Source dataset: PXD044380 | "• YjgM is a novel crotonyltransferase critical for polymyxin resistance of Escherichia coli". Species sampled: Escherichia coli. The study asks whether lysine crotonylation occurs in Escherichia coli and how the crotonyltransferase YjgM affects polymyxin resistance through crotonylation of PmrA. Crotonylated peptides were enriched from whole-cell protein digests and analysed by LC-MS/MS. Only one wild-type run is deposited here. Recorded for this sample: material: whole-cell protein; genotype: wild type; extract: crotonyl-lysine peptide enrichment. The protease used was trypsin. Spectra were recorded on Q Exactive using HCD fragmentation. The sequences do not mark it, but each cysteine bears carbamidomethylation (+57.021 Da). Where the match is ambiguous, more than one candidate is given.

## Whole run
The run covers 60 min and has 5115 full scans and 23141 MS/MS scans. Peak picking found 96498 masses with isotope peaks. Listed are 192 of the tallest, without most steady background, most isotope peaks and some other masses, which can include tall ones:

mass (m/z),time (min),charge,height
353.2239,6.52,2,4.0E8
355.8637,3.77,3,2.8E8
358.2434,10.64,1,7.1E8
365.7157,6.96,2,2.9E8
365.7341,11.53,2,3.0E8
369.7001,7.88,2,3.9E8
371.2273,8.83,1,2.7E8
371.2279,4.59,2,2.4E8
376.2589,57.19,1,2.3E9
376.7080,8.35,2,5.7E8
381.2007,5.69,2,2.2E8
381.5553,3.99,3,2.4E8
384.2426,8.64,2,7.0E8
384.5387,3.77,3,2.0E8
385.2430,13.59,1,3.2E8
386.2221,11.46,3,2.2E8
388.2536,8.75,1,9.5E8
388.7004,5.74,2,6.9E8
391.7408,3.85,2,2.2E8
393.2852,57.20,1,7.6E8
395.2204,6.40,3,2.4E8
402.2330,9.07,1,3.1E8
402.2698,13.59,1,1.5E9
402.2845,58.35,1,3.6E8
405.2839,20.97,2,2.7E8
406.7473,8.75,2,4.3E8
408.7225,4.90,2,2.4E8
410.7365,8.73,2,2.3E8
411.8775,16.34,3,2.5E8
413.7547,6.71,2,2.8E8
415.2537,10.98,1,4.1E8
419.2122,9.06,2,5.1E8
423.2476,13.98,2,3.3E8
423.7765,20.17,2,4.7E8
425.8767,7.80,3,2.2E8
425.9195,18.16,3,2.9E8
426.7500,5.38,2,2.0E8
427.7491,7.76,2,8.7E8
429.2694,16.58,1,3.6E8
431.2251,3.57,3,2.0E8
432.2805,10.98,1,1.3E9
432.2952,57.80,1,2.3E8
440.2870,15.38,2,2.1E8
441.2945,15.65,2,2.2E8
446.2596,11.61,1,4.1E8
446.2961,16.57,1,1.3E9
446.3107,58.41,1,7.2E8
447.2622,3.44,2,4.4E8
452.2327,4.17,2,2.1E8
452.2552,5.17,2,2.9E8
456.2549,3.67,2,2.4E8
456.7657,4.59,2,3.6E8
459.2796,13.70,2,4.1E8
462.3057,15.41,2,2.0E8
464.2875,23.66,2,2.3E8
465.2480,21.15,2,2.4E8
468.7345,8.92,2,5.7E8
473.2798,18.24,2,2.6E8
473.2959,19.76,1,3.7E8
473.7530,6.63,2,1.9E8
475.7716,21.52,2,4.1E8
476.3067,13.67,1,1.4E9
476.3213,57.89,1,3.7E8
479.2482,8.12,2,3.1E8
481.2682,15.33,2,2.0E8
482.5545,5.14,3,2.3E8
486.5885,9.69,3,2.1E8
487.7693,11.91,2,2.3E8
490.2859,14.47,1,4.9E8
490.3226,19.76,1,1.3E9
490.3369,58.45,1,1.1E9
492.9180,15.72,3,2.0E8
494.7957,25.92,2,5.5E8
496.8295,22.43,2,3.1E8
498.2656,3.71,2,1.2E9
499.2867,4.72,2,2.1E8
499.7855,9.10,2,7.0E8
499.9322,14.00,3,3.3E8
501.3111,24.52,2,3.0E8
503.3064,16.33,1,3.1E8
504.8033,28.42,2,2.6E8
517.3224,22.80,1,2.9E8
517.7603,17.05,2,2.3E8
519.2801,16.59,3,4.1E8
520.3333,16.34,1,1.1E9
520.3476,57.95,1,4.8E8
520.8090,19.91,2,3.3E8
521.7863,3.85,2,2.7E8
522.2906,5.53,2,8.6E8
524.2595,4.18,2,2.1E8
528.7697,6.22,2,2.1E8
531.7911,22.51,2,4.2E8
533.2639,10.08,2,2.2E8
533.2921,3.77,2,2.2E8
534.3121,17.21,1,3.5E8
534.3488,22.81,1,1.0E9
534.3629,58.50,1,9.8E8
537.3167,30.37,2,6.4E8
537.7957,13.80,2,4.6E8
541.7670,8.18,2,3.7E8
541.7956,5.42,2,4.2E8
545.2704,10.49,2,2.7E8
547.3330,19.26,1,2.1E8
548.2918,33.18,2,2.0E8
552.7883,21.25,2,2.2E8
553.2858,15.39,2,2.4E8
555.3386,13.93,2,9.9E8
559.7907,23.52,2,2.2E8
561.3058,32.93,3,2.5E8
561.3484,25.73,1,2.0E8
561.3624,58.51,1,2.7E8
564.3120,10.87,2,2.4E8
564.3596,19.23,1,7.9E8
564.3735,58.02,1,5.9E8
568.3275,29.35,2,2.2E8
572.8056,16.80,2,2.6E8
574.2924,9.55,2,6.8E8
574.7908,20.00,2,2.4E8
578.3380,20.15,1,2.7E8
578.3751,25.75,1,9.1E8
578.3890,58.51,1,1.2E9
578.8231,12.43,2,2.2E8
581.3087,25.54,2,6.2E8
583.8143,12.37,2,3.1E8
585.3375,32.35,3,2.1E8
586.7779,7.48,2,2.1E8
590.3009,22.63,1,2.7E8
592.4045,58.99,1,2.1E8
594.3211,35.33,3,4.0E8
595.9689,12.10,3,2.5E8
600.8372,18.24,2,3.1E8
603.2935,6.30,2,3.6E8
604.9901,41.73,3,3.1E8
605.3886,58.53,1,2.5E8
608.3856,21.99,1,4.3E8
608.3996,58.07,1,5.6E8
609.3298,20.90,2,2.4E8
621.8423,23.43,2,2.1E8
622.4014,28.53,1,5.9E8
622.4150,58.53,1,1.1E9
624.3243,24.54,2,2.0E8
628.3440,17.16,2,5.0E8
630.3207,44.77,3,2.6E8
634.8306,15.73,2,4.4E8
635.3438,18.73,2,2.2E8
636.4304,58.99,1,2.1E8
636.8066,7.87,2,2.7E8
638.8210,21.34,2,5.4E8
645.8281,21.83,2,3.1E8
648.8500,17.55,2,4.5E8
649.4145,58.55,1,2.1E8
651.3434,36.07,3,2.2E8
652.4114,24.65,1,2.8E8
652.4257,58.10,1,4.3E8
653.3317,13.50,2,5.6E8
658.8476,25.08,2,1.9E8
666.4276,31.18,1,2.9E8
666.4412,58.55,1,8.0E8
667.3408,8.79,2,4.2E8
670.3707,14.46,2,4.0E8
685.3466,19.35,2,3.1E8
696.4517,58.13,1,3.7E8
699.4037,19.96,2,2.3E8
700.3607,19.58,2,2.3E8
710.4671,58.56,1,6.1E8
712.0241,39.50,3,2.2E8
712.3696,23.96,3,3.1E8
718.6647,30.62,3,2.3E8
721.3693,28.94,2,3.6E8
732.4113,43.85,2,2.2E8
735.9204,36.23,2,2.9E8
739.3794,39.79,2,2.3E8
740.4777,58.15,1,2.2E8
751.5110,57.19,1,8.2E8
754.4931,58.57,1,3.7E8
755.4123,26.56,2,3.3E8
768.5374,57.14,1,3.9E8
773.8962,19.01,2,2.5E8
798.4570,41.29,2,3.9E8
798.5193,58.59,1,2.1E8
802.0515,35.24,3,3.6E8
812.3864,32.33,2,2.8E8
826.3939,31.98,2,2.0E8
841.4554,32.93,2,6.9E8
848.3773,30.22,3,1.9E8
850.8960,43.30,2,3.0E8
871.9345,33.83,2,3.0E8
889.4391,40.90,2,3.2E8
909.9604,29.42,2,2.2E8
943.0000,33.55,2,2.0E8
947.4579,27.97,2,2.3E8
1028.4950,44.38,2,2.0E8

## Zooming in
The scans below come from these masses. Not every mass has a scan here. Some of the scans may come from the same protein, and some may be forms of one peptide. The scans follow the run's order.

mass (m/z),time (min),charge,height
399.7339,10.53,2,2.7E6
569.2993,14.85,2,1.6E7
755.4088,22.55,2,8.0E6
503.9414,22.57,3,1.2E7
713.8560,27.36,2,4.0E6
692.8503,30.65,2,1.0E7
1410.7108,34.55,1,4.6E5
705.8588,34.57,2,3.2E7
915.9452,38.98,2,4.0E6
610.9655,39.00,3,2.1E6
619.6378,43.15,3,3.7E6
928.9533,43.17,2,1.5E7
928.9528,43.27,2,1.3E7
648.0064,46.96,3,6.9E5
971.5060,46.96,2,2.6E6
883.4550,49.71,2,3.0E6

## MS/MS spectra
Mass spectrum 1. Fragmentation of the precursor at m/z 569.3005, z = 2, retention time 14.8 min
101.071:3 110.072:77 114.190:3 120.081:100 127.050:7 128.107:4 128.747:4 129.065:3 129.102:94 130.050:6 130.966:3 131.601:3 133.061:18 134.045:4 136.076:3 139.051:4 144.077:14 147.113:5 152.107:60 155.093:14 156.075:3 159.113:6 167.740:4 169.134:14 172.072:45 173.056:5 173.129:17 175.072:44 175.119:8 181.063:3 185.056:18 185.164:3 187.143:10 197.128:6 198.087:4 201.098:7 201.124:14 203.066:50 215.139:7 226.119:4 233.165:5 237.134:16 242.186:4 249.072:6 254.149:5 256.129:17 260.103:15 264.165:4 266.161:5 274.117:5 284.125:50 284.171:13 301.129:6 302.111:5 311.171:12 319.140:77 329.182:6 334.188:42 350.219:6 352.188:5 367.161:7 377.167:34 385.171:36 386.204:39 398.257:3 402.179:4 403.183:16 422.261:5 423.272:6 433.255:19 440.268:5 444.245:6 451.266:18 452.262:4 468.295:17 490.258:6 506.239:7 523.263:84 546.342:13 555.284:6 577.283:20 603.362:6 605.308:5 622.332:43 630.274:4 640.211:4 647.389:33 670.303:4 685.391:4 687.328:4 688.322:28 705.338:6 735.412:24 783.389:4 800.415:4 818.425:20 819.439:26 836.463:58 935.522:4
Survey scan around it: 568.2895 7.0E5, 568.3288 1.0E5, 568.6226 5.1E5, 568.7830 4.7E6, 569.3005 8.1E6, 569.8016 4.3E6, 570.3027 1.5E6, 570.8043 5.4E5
Peak identities: y1 133.061, y3 386.204, y4 523.263, y5 622.332, y6 735.412, y7 836.463, b2 203.066, b4 403.183, y2-H2O 172.072, y2-NH3 173.056, y4-NH3 506.239, y5-NH3 605.308, y7-NH3 819.439, b2-H2O 185.056, b3-H2O 284.125, b4-H2O 385.171, a2 175.072, internal LVH 350.219, internal VHK(cr) 433.255, internal TLVH 451.266, internal LVHK(cr) 546.342, imm(H) 110.072
Potential peptides:
#1 DSVTLVHK(cr)GN (0.90)
Source protein: Isocitrate dehydrogenase [NADP] (icd, P08200)

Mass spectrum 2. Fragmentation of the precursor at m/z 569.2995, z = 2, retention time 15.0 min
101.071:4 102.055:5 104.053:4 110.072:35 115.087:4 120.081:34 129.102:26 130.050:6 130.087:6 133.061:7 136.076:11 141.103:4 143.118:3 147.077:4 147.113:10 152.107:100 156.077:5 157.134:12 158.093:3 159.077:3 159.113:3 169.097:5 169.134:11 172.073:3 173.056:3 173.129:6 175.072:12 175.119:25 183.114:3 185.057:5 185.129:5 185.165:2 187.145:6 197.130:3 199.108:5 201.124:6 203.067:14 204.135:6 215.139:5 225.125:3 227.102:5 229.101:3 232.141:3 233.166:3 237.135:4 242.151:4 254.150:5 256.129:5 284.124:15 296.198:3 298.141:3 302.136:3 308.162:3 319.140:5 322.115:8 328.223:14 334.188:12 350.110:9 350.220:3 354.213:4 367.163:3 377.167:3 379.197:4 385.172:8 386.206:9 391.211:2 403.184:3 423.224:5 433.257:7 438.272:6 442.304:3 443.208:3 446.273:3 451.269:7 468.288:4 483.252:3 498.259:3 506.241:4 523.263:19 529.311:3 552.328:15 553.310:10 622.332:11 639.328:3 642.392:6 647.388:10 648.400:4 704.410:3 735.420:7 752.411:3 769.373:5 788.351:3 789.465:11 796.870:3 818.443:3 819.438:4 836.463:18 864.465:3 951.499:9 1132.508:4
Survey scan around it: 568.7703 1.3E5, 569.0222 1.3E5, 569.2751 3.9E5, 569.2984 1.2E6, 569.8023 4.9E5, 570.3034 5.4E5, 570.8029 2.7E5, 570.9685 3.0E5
Same precursor as scan 1 and at about the same time. Recurring here: that scan's b2, b4, y1, y3, y4, y5, y6 and y7.
Peak identities: y1 133.061, y3 386.206, y4 523.263, y5 622.332, y6 735.420, y7 836.463, b2 203.067, b3 302.136, b4 403.184, y2-H2O 172.073, y2-NH3 173.056, y4-NH3 506.241, y7-NH3 819.438, b2-H2O 185.057, b3-H2O 284.124, b4-H2O 385.172, b5-H2O 498.259, a2 175.072, internal LVH 350.220, internal HK(cr)G 391.211, internal VHK(cr) 433.257, internal TLVH 451.269, imm(H) 110.072
Potential peptides:
#1 DSVTLVHK(cr)GN (0.90)
Source protein: Isocitrate dehydrogenase [NADP] (icd, P08200)

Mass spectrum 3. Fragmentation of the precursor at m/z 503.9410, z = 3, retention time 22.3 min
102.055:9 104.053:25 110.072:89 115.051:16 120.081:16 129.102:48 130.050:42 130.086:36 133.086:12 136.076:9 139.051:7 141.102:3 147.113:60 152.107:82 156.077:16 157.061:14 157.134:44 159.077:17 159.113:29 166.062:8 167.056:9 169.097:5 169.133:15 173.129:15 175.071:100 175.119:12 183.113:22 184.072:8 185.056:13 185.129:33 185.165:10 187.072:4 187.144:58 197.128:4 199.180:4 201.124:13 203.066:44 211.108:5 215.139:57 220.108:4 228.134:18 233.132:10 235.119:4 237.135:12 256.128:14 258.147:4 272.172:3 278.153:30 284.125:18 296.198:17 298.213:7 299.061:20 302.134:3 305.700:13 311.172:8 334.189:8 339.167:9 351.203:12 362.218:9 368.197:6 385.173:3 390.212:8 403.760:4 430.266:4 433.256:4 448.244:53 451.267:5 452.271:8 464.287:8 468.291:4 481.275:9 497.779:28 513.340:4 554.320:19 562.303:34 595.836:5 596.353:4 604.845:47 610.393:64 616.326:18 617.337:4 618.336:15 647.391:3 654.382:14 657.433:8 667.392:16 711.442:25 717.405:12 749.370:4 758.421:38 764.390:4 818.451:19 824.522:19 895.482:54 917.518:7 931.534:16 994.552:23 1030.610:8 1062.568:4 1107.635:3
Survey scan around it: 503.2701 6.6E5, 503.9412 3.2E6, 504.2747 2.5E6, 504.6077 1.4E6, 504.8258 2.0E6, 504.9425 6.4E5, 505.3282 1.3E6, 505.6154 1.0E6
Against scan 1, this peptide measures about 372.21 Da heavier. The peaks in common include that scan's b2. Moved by the same mass: scan 1's y3 to 758.421 (y6 here), y4 to 895.482 (y7 here), y5 to 994.552 (y8 here), y6 to 1107.635 (y9 here).
Peak identities: y1 147.113, y2 278.153, y5 562.303, y6 758.421, y7 895.482, y7++ 448.244, y8 994.552, y8++ 497.779, y9 1107.635, y9++ 554.320, y10++ 604.845, y11++ 654.382, b2 203.066, b3 302.134, y1-H2O 129.102, y1-NH3 130.086, y10-H2O++ 595.836, b2-H2O 185.056, b3-H2O 284.125, b4-H2O 385.173, a2 175.071, internal VHK(cr) 433.256, internal TLVH 451.267, internal K(cr)GNI 481.275, imm(M) 104.053, imm(H) 110.072
Potential peptides:
#1 DSVTLVHK(cr)GNIMK (0.99)
Source protein: Isocitrate dehydrogenase [NADP] (icd, P08200)

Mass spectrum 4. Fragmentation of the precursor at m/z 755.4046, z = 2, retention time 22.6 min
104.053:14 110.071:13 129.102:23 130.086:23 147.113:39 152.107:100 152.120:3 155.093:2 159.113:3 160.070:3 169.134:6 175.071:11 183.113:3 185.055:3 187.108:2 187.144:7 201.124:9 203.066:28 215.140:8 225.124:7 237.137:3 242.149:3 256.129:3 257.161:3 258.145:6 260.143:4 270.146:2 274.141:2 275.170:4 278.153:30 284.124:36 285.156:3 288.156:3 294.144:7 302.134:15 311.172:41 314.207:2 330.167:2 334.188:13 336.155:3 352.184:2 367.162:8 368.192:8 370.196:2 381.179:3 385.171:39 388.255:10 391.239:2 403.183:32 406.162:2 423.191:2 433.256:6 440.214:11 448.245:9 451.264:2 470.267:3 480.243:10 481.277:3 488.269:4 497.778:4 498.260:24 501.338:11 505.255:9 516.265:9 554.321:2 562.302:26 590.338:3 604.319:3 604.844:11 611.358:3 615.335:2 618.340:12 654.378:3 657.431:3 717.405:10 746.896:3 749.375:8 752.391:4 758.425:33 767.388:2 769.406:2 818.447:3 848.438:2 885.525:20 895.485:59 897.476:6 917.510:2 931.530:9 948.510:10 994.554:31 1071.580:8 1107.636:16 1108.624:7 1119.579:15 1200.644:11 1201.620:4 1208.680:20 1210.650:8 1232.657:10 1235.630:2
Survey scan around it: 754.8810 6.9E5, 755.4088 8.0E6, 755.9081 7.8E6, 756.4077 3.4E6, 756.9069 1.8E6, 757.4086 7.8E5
Same neutral mass as scan 3, in a different charge state and at about the same time. Shared peaks include scan 3's y7, y7++, y8, y8++, y9, y9++, y10++ and y11++.
Peak identities: y1 147.113, y2 278.153, y3 391.239, y5 562.302, y6 758.425, y7 895.485, y7++ 448.245, y8 994.554, y8++ 497.778, y9 1107.636, y9++ 554.321, y10 1208.680, y10++ 604.844, y11++ 654.378, b2 203.066, b3 302.134, b4 403.183, b5 516.265, b6 615.335, b7 752.391, b8 948.510, b10 1119.579, b11 1232.657, y1-H2O 129.102, y1-NH3 130.086, y2-H2O 260.143, b2-H2O 185.055, b3-H2O 284.124, b4-H2O 385.171, b5-H2O 498.260, a2 175.071, a3 274.141, a5 488.269, p-NH3++ 746.896, internal SV-CO 159.113, internal VT-H2O 183.113, internal SV 187.108, internal TL-CO 187.144, internal VT 201.124, internal TL 215.140, internal VH 237.137, internal SVT-H2O 270.146, internal GNI 285.156, internal SVT 288.156, internal VTL 314.207, internal HK(cr) 334.188, internal K(cr)GN 368.192, internal VHK(cr) 433.256, internal TLVH 451.264, internal K(cr)GNI 481.277, internal HK(cr)GN 505.255, imm(M) 104.053, imm(H) 110.071
Potential peptides:
#1 DSVTLVHK(cr)GNIMK (0.90)
Source protein: Isocitrate dehydrogenase [NADP] (icd, P08200)

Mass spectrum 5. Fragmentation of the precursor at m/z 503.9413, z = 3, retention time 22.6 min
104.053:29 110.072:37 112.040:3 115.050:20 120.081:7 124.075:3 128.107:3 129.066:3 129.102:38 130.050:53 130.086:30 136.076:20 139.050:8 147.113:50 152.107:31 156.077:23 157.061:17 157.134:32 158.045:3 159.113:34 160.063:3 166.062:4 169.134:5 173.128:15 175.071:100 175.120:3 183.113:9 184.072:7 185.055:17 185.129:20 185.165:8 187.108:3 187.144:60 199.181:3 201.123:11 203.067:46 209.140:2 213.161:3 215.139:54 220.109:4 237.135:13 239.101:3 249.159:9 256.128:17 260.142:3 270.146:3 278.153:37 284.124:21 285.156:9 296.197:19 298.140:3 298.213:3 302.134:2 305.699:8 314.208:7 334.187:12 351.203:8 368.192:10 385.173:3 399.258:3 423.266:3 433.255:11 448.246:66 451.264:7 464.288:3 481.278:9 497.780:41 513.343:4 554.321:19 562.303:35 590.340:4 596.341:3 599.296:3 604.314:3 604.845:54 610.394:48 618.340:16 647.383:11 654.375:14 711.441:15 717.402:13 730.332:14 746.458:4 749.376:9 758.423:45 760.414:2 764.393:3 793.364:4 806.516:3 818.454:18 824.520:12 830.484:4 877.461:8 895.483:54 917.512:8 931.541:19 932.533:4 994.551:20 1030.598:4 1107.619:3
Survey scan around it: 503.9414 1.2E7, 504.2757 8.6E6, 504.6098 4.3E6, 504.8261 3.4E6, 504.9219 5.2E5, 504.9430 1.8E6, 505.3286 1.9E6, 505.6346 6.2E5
The same precursor as scan 3 and at about the same time. Recurring here: that scan's y6, y7, y7++, y8, y8++, y9++, y10++ and y11++.
Peak identities: y1 147.113, y2 278.153, y5 562.303, y6 758.423, y7 895.483, y7++ 448.246, y8 994.551, y8++ 497.780, y9++ 554.321, y10++ 604.845, y11++ 654.375, b2 203.067, b3 302.134, y1-H2O 129.102, y1-NH3 130.086, y2-H2O 260.142, b2-H2O 185.055, b3-H2O 284.124, b4-H2O 385.173, a2 175.071, internal SV-CO 159.113, internal VT-CO 173.128, internal VT-H2O 183.113, internal LV-CO 185.165, internal SV 187.108, internal TL-CO 187.144, internal VT 201.123, internal VH-CO 209.140, internal LV 213.161, internal TL 215.139, internal VH 237.135, internal GNI 285.156, internal VTL-H2O 296.197, internal VTL 314.208, internal HK(cr) 334.187, internal K(cr)GN 368.192, internal VHK(cr) 433.255, internal TLVH 451.264, internal K(cr)GNI 481.278, imm(M) 104.053, imm(H) 110.072
Potential peptides:
#1 DSVTLVHK(cr)GNIMK (0.99)
Source protein: Isocitrate dehydrogenase [NADP] (icd, P08200)

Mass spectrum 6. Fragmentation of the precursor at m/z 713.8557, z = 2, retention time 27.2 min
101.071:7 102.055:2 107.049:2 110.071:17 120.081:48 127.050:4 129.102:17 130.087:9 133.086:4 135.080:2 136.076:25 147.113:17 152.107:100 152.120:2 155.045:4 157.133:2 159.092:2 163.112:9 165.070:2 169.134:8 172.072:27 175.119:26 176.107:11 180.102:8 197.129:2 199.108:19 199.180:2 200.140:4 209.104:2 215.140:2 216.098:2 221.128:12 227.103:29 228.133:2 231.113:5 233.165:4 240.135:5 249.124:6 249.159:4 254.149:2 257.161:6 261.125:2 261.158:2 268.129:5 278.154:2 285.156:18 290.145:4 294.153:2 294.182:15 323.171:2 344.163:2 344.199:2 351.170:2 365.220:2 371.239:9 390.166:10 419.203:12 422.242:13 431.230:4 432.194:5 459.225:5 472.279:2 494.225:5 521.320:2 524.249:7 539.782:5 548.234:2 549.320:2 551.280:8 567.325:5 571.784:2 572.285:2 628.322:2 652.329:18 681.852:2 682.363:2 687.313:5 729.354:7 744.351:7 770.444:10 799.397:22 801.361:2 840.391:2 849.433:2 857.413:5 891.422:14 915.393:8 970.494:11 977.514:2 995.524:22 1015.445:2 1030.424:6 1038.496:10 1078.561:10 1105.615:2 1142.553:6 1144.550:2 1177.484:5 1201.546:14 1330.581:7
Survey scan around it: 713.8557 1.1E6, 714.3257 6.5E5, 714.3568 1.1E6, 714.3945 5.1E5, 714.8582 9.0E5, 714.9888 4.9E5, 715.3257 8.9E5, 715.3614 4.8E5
Peak identities: y1 147.113, y2 294.182, y3 365.220, y4 422.242, y5 551.280, y6 652.329, y7 799.397, y8 995.524, y9 1142.553, y9++ 571.784, b2 172.072, b3 285.156, b4 432.194, b5 628.322, y1-H2O 129.102, y1-NH3 130.087, y8-H2O 977.514, y9-CH4SO 1078.561, y9-CH4SO++ 539.782, b2-NH3 155.045, b3-NH3 268.129, b8-H2O++ 494.225, a3 257.161, imm(E) 102.055, imm(F) 120.081, y9++ M+1 572.285
Potential peptides:
#1 GNIM(ox)K(cr)FTEGAFK (0.99)
Source protein: Isocitrate dehydrogenase [NADP] (icd, P08200)

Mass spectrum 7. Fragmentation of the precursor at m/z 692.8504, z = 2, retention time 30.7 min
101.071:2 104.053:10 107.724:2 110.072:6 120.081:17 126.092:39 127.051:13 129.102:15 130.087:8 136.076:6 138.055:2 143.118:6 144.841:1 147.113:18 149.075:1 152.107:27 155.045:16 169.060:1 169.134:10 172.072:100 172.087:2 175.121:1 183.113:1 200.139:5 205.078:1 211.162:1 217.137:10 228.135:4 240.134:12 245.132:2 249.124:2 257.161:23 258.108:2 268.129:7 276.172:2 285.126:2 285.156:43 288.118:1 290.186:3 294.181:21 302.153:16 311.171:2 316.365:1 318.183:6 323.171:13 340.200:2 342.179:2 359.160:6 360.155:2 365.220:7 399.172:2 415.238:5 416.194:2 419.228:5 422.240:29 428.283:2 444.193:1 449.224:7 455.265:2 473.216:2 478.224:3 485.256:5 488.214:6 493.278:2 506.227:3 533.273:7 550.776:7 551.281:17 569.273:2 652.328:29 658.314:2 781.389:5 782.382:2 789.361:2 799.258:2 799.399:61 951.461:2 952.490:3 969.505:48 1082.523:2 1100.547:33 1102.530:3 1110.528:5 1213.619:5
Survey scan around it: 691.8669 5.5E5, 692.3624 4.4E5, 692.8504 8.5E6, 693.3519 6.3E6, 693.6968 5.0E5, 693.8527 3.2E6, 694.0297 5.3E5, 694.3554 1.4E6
Against scan 6, this peptide measures about 42.01 Da lighter. Shared peaks include scan 6's b3, y1, y2, y3, y4, y5, y6 and y7. Moved by the same mass, divided by the ion's charge: scan 6's y9 to 1100.547, y9++ to 550.776.
Peak identities: y1 147.113, y2 294.181, y3 365.220, y4 422.240, y5 551.281, y6 652.328, y7 799.399, y8 969.505, y8++ 485.256, y9 1100.547, y9++ 550.776, y10 1213.619, b2 172.072, b3 285.156, b4 416.194, y1-H2O 129.102, y1-NH3 130.087, y2-H2O 276.172, y5-H2O 533.273, y7-H2O 781.389, b2-NH3 155.045, b3-NH3 268.129, b4-NH3 399.172, b5-NH3 569.273, a3 257.161, internal NI-CO 200.139, internal IM-CO 217.137, internal NI 228.135, internal IM 245.132, internal FT 249.124, internal EGA 258.108, internal TEG 288.118, internal K(ac)F-CO 290.186, internal MK(ac) 302.153, internal K(ac)F 318.183, internal IMK(ac) 415.238, internal K(ac)FT 419.228, internal MK(ac)F 449.224, imm(M) 104.053, imm(F) 120.081, imm(K(ac)-NH3) 126.092, imm(K(ac)) 143.118
Potential peptides:
#1 GNIMK(ac)FTEGAFK (0.90)
Source protein: Isocitrate dehydrogenase [NADP] (icd, P08200)

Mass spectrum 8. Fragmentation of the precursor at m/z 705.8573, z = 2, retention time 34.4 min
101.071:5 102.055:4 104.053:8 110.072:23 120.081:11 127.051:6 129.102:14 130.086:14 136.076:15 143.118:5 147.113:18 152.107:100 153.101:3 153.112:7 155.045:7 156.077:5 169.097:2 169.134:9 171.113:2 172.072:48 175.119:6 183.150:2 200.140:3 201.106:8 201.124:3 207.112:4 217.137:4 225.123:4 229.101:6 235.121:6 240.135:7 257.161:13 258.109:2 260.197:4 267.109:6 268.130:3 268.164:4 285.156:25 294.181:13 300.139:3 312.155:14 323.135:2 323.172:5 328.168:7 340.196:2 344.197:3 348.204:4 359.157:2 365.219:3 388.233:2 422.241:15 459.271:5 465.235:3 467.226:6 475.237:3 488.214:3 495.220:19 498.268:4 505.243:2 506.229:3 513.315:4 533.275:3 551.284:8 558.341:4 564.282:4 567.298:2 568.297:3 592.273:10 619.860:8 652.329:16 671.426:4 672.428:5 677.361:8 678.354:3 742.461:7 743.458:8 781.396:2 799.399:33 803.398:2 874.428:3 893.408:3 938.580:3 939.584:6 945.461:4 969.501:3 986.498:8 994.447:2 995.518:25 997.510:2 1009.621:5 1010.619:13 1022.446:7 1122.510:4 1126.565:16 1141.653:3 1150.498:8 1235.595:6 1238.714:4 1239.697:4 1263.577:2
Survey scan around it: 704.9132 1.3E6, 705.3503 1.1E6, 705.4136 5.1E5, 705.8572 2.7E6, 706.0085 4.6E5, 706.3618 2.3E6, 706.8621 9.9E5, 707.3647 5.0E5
Against scan 6, this peptide measures about 16.00 Da lighter. Shared peaks include that scan's y1, y2, y3, y4, y5, y6, y7 and y8. Moved by the same mass: scan 6's y9 to 1126.565.
Peak identities: y1 147.113, y2 294.181, y3 365.219, y4 422.241, y5 551.284, y6 652.329, y7 799.399, y8 995.518, y8++ 498.268, y9 1126.565, b2 172.072, b3 285.156, y1-H2O 129.102, y1-NH3 130.086, y5-H2O 533.275, y7-H2O 781.396, b2-NH3 155.045, b3-NH3 268.130, a3 257.161, internal EGA 258.109, internal TEGA 359.157, internal MK(cr)F 475.237, imm(E) 102.055, imm(M) 104.053, imm(F) 120.081
Potential peptides:
#1 GNIMK(cr)FTEGAFK (0.99)
Source protein: Isocitrate dehydrogenase [NADP] (icd, P08200)

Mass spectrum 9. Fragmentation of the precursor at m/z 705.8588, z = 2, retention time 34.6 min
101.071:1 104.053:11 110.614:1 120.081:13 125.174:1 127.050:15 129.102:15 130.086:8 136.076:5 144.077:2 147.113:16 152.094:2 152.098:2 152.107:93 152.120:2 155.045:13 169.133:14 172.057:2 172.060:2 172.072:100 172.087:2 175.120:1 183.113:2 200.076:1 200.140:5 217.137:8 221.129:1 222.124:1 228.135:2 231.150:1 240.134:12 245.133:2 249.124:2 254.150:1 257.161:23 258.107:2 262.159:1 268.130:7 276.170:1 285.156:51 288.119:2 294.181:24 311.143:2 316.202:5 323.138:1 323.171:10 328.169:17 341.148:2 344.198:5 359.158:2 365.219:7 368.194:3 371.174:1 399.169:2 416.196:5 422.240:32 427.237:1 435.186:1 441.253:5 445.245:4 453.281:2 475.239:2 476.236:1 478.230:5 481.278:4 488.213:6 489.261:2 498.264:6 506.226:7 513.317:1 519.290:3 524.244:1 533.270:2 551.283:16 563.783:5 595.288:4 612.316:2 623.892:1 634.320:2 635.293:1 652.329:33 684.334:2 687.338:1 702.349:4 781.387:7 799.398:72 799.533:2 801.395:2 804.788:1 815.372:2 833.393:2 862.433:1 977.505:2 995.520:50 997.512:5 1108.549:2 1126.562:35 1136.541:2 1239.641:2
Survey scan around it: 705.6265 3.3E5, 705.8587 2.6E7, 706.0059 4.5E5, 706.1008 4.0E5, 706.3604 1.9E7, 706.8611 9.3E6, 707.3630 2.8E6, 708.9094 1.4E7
Same precursor as scan 8 and at about the same time. The peaks in common include scan 8's y3, y4, y5, y6, y7, y8, y8++ and y9.
Peak identities: y1 147.113, y2 294.181, y3 365.219, y4 422.240, y5 551.283, y6 652.329, y7 799.398, y8 995.520, y8++ 498.264, y9 1126.562, y9++ 563.783, y10 1239.641, b2 172.072, b3 285.156, b4 416.196, b5 612.316, y1-H2O 129.102, y1-NH3 130.086, y2-H2O 276.170, y5-H2O 533.270, y6-H2O 634.320, y7-H2O 781.387, y8-H2O 977.505, y8-H2O++ 489.261, y9-H2O 1108.549, b2-NH3 155.045, b3-NH3 268.130, b4-NH3 399.169, b5-NH3 595.288, a2 144.077, a3 257.161, internal NI-CO 200.140, internal IM-CO 217.137, internal FT-CO 221.129, internal NI 228.135, internal IM 245.133, internal FT 249.124, internal EGA 258.107, internal TEG 288.119, internal K(cr)F-CO 316.202, internal MK(cr) 328.169, internal K(cr)F 344.198, internal TEGA 359.158, internal K(cr)FT-H2O 427.237, internal FTEG 435.186, internal IMK(cr) 441.253, internal K(cr)FT 445.245, internal MK(cr)F 475.239, imm(M) 104.053, imm(F) 120.081
Potential peptides:
#1 GNIMK(cr)FTEGAFK (0.99)
Source protein: Isocitrate dehydrogenase [NADP] (icd, P08200)

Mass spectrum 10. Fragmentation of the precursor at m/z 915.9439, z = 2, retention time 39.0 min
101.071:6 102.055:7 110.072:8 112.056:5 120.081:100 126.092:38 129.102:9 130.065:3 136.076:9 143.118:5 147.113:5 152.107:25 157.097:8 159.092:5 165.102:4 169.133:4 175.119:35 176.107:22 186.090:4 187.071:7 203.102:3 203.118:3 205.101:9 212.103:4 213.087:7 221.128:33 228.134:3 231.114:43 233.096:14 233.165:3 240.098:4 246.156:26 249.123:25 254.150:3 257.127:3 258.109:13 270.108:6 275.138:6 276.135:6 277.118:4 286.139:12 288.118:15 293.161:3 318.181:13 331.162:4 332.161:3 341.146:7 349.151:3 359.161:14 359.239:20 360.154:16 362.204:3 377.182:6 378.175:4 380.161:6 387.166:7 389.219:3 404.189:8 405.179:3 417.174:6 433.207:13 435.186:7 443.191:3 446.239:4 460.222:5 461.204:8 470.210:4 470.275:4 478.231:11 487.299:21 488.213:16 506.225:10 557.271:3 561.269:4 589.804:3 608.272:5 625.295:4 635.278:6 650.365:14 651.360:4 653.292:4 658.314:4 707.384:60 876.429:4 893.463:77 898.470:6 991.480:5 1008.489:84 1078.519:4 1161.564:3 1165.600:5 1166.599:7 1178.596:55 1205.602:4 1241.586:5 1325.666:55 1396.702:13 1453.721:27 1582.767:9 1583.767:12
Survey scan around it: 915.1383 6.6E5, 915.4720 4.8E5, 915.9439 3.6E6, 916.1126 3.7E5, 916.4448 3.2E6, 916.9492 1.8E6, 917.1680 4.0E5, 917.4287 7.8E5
Peak identities: y1 175.119, y2 246.156, y3 359.239, y4 487.299, y5 650.365, y6 707.384, y7 893.463, y8 1008.489, y9 1178.596, y9++ 589.804, y10 1325.666, y11 1396.702, y12 1453.721, y13 1582.767, b2 249.123, b4 435.186, b5 506.225, b6 653.292, y4-NH3 470.275, y7-NH3 876.429, y9-NH3 1161.564, b2-H2O 231.114, b3-H2O 360.154, b4-H2O 417.174, b5-H2O 488.213, b6-H2O 635.278, b8-NH3++ 461.204, a2 221.128, a5 478.231, a6 625.295, internal EG 187.071, internal EGA-H2O 240.098, internal EGA 258.109, internal TEG-H2O 270.108, internal GAF 276.135, internal K(ac)D 286.139, internal TEG 288.118, internal FK(ac) 318.181, internal GYQ 349.151, internal AFK(ac) 389.219, internal EGAF 405.179, internal FK(ac)D 433.207, internal GAFK(ac) 446.239, imm(Q) 101.071, imm(E) 102.055, imm(F) 120.081, imm(K(ac)-NH3) 126.092, imm(Y) 136.076, imm(K(ac)) 143.118, imm(W) 159.092, y13 M+1 1583.767
Potential peptides:
#1 FTEGAFK(ac)DWGYQLAR (0.90)
Source protein: Isocitrate dehydrogenase [NADP] (icd, P08200)

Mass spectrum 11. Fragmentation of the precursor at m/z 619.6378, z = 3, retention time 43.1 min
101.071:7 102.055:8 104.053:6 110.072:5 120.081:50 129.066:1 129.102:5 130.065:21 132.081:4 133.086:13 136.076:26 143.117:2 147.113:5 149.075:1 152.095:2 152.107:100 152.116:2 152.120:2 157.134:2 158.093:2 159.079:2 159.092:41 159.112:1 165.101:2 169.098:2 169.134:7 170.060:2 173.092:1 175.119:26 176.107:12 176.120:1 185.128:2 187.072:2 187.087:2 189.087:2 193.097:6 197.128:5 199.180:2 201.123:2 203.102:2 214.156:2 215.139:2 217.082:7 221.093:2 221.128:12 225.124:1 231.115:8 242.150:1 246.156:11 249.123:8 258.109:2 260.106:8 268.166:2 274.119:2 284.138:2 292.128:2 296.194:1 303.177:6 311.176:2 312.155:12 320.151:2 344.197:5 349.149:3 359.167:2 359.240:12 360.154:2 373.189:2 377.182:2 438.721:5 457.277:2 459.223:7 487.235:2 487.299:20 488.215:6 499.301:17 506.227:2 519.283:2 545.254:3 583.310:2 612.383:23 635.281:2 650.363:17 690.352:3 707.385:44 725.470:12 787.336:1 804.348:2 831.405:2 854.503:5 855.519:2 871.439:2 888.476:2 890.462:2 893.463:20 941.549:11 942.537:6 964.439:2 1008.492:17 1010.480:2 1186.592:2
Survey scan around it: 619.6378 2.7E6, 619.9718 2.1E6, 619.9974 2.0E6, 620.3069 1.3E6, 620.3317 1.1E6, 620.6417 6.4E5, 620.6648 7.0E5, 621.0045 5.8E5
Compared with scan 10, the neutral mass is about 26.02 Da heavier. Recurring here: that scan's y1, y2, y3, y4, y5, y6, y7 and y8.
Peak identities: y1 175.119, y2 246.156, y3 359.240, y4 487.299, y5 650.363, y6 707.385, y7 893.463, y8 1008.492, b2 249.123, b5 506.227, b8 964.439, y1-NH3 158.093, y6-NH3 690.352, y7-NH3++ 438.721, y9-H2O 1186.592, b2-H2O 231.115, b3-H2O 360.154, b5-H2O 488.215, b6-H2O 635.281, b7-H2O 831.405, a2 221.128, internal GA 129.066, internal LA-CO 157.134, internal LA 185.128, internal EG 187.072, internal GY-CO 193.097, internal QL-CO 214.156, internal GY 221.093, internal QL 242.150, internal EGA 258.109, internal YQ 292.128, internal K(cr)D 312.155, internal FK(cr) 344.197, internal GYQ 349.149, internal FK(cr)D 459.223, imm(Q) 101.071, imm(E) 102.055, imm(F) 120.081, imm(Y) 136.076, imm(W) 159.092, y1 M+1 176.120
Potential peptides:
#1 FTEGAFK(cr)DWGYQLAR (0.99)
Source protein: Isocitrate dehydrogenase [NADP] (icd, P08200)

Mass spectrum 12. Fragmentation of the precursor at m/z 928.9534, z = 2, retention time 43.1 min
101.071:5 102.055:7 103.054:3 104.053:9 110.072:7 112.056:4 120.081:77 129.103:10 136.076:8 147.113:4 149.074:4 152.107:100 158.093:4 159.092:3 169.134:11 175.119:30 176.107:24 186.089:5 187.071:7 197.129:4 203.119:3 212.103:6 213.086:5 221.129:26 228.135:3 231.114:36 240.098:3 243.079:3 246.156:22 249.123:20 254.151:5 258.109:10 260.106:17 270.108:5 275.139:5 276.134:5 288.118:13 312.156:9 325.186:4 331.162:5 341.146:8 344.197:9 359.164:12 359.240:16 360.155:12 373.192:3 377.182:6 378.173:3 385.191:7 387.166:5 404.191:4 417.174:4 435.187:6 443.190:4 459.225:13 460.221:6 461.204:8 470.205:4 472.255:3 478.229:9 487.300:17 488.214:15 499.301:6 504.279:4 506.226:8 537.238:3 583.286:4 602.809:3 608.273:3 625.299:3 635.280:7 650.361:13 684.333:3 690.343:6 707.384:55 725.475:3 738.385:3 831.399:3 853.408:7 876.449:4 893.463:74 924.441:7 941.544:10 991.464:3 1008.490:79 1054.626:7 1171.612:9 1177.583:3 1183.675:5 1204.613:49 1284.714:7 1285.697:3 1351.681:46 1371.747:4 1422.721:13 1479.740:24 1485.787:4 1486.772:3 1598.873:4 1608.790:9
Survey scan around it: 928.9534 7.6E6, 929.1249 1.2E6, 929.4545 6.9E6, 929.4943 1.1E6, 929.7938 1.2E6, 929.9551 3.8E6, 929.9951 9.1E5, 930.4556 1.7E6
Same neutral mass as scan 11, in a different charge state and at about the same time. Shared peaks include scan 11's y1, y2, y3, y4, y5, y6, y7 and y8.
Peak identities: y1 175.119, y2 246.156, y3 359.240, y4 487.300, y5 650.361, y6 707.384, y7 893.463, y8 1008.490, y9 1204.613, y9++ 602.809, y10 1351.681, y11 1422.721, y12 1479.740, y13 1608.790, b2 249.123, b4 435.187, b5 506.226, y1-NH3 158.093, y8-NH3 991.464, b2-H2O 231.114, b3-H2O 360.155, b4-H2O 417.174, b5-H2O 488.214, b6-H2O 635.280, b7-H2O 831.399, a2 221.129, a5 478.229, internal EG 187.071, internal EGA-H2O 240.098, internal EGA 258.109, internal TEG-H2O 270.108, internal GAF 276.134, internal TEG 288.118, internal K(cr)D 312.156, internal FK(cr) 344.197, internal FK(cr)D 459.225, internal GAFK(cr) 472.255, imm(Q) 101.071, imm(E) 102.055, imm(F) 120.081, imm(Y) 136.076, imm(W) 159.092
Potential peptides:
#1 FTEGAFK(cr)DWGYQLAR (0.99)
Source protein: Isocitrate dehydrogenase [NADP] (icd, P08200)

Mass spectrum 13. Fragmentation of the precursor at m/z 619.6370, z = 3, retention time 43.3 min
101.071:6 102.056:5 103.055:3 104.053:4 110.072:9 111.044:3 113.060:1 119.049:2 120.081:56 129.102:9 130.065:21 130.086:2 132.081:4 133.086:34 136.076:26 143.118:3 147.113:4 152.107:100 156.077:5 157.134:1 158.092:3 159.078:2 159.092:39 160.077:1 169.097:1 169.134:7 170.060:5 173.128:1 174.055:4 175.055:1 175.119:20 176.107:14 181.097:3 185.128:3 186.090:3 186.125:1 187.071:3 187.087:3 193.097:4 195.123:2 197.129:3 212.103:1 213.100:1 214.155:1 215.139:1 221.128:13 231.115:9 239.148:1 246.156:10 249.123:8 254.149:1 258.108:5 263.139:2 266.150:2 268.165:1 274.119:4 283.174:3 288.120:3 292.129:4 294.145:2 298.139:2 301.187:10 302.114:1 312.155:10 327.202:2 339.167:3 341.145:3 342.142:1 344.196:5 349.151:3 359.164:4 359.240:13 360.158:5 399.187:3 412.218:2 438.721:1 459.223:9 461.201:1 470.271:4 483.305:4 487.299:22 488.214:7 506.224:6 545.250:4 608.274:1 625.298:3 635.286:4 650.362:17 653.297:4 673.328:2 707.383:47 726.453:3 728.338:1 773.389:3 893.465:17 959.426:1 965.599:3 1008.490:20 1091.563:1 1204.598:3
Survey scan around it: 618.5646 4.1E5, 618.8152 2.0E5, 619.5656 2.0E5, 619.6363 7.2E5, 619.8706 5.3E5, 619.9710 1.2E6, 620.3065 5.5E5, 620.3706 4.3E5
Same precursor as scan 11 and at about the same time. Shared peaks include scan 11's y1, y2, y3, y4, y5, y6, y7 and y8.
Peak identities: y1 175.119, y2 246.156, y3 359.240, y4 487.299, y5 650.362, y6 707.383, y7 893.465, y8 1008.490, b2 249.123, b5 506.224, b6 653.297, y1-NH3 158.092, y4-NH3 470.271, y7-NH3++ 438.721, b2-H2O 231.115, b3-H2O 360.158, b5-H2O 488.214, b6-H2O 635.286, a2 221.128, a6 625.298, internal LA-CO 157.134, internal EG-CO 159.078, internal LA 185.128, internal EG 187.071, internal EGA 258.108, internal DW-CO 274.119, internal TEG 288.120, internal YQ 292.129, internal DW 302.114, internal K(cr)D 312.155, internal FK(cr) 344.196, internal GYQ 349.151, internal FK(cr)D 459.223, imm(Q) 101.071, imm(E) 102.056, imm(F) 120.081, imm(Y) 136.076, imm(W) 159.092
Potential peptides:
#1 FTEGAFK(cr)DWGYQLAR (0.99)
Source protein: Isocitrate dehydrogenase [NADP] (icd, P08200)

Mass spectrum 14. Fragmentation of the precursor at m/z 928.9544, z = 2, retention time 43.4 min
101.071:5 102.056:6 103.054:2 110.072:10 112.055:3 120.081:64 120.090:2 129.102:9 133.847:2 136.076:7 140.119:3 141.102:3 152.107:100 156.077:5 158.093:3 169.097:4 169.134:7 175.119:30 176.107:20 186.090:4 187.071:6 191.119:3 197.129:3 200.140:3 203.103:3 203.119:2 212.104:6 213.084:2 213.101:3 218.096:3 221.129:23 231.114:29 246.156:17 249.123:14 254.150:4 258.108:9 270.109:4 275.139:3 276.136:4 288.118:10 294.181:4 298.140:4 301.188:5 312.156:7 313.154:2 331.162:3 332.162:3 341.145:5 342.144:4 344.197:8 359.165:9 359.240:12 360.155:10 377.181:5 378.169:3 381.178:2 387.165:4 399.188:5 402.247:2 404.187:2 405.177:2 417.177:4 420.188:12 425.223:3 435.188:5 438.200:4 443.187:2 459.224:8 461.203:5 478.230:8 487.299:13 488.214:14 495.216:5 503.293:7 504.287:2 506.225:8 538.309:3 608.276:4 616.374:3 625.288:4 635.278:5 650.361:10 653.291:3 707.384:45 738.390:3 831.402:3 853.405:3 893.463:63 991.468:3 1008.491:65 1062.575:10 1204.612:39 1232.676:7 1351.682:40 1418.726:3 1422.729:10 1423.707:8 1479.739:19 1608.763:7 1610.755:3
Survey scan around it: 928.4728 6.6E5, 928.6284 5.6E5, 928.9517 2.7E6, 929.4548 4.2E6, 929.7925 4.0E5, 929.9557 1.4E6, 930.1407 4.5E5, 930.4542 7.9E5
Same precursor as scan 12 and at about the same time. Recurring here: scan 12's y5, y6, y7, y8, y9, y10, y11 and y12.
Peak identities: y1 175.119, y2 246.156, y3 359.240, y4 487.299, y5 650.361, y6 707.384, y7 893.463, y8 1008.491, y9 1204.612, y10 1351.682, y11 1422.729, y12 1479.739, b2 249.123, b3 378.169, b4 435.188, b5 506.225, b6 653.291, y1-NH3 158.093, y8-NH3 991.468, b2-H2O 231.114, b3-H2O 360.155, b4-H2O 417.177, b5-H2O 488.214, b6-H2O 635.278, b7-H2O 831.402, a2 221.129, a5 478.230, internal EG 187.071, internal EGA 258.108, internal TEG-H2O 270.109, internal GAF 276.136, internal TEG 288.118, internal K(cr)D 312.156, internal FK(cr) 344.197, internal EGAF 405.177, internal FK(cr)D 459.224, imm(Q) 101.071, imm(E) 102.056, imm(F) 120.081, imm(Y) 136.076
Potential peptides:
#1 FTEGAFK(cr)DWGYQLAR (0.99)
Source protein: Isocitrate dehydrogenase [NADP] (icd, P08200)

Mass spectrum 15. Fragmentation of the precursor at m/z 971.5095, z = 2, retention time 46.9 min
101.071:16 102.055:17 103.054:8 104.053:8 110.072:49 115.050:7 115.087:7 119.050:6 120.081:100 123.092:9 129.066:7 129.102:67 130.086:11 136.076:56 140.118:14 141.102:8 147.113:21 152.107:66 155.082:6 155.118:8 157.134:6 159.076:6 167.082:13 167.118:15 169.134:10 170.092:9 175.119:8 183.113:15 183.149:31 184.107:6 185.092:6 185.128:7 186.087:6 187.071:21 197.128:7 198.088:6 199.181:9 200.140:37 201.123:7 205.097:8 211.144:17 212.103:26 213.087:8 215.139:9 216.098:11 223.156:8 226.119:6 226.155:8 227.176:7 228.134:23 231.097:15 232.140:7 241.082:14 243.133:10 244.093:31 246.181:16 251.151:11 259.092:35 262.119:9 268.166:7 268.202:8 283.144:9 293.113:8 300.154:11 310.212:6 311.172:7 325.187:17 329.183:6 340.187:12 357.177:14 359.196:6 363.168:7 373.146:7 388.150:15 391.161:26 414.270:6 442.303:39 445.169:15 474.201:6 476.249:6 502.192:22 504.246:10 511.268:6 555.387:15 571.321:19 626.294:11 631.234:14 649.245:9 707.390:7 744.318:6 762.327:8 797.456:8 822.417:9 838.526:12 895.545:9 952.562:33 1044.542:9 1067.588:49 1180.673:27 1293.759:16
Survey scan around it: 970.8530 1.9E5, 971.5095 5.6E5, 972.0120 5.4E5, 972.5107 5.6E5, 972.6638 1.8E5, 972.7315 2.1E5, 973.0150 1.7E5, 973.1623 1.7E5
Peak identities: y1 147.113, y2 246.181, y3 442.303, y4 555.387, y6 838.526, y7 895.545, y8 952.562, y9 1067.588, y10 1180.673, y11 1293.759, b2 259.092, b6 649.245, b7 762.327, y1-H2O 129.102, y1-NH3 130.086, b2-H2O 241.082, b3-H2O 388.150, b4-H2O 445.169, b5-H2O 502.192, b6-H2O 631.234, b7-H2O 744.318, a1 102.055, a2 231.097, internal GGP 212.103, internal GGE 244.093, internal FGG 262.119, internal GEL 300.154, internal GGEL 357.177, internal EFGG 391.161, imm(F) 120.081
Potential peptides:
#1 EEFGGELIDGGPWLK(cr)VK (0.90)
Source protein: Isocitrate dehydrogenase [NADP] (icd, P08200)

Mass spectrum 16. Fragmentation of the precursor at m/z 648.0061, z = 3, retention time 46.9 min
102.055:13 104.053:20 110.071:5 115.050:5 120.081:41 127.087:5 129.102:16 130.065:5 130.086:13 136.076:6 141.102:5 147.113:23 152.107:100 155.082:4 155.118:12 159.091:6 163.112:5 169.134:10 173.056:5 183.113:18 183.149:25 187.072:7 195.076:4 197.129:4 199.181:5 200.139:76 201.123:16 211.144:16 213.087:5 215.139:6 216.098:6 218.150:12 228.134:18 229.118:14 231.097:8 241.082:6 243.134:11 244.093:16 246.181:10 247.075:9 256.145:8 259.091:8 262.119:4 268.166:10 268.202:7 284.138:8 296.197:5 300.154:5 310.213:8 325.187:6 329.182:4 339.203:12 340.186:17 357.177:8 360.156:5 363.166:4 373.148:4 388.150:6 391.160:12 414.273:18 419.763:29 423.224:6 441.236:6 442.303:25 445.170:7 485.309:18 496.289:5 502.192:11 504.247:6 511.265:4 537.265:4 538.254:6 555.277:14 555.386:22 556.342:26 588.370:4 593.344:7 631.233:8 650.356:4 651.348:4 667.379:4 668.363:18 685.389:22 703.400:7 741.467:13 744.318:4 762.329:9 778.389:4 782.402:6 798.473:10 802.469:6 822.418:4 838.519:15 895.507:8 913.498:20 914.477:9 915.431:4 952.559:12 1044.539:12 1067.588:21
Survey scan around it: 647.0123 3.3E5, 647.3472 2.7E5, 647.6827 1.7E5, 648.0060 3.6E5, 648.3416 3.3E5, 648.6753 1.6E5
Same neutral mass as scan 15, at another charge and at about the same time. Recurring here: scan 15's b7, y1, y2, y3, y4, y6, y8 and y9.
Peak identities: y1 147.113, y2 246.181, y3 442.303, y4 555.386, y5 741.467, y6 838.519, y6++ 419.763, y8 952.559, y9 1067.588, b2 259.091, b7 762.329, y1-H2O 129.102, y1-NH3 130.086, b2-H2O 241.082, b3-H2O 388.150, b4-H2O 445.170, b5-H2O 502.192, b6-H2O 631.233, b7-H2O 744.318, a1 102.055, a2 231.097, internal GGE 244.093, internal FGG 262.119, internal GEL 300.154, internal GGEL 357.177, internal EFGG 391.160, internal WLK(cr) 496.289, internal PWLK(cr) 593.344, imm(F) 120.081, imm(W) 159.091
Potential peptides:
#1 EEFGGELIDGGPWLK(cr)VK (0.99)
Source protein: Isocitrate dehydrogenase [NADP] (icd, P08200)

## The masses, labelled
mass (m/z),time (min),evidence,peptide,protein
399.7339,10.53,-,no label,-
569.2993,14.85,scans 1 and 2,DSVTLVHK(cr)GN,icd
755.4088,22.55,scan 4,DSVTLVHK(cr)GNIMK,icd
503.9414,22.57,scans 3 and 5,DSVTLVHK(cr)GNIMK,icd
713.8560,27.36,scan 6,GNIM(ox)K(cr)FTEGAFK,icd
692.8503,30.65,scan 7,GNIMK(ac)FTEGAFK,icd
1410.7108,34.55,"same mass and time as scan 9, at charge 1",GNIMK(cr)FTEGAFK,icd
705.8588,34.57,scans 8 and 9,GNIMK(cr)FTEGAFK,icd
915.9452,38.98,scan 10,FTEGAFK(ac)DWGYQLAR,icd
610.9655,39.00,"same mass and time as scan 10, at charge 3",FTEGAFK(ac)DWGYQLAR,icd
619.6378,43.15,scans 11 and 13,FTEGAFK(cr)DWGYQLAR,icd
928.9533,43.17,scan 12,FTEGAFK(cr)DWGYQLAR,icd
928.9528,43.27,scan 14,FTEGAFK(cr)DWGYQLAR,icd
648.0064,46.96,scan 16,EEFGGELIDGGPWLK(cr)VK,icd
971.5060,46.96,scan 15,EEFGGELIDGGPWLK(cr)VK,icd
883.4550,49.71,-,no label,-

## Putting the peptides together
- Scans 1, 2, 3, 4, 5, 6, 7, 8, 9, 10, 11, 12, 13, 14, 15 and 16: 5 peptides of Isocitrate dehydrogenase [NADP] (icd, P08200). These scans cover residues 223-267 of its 416 residues.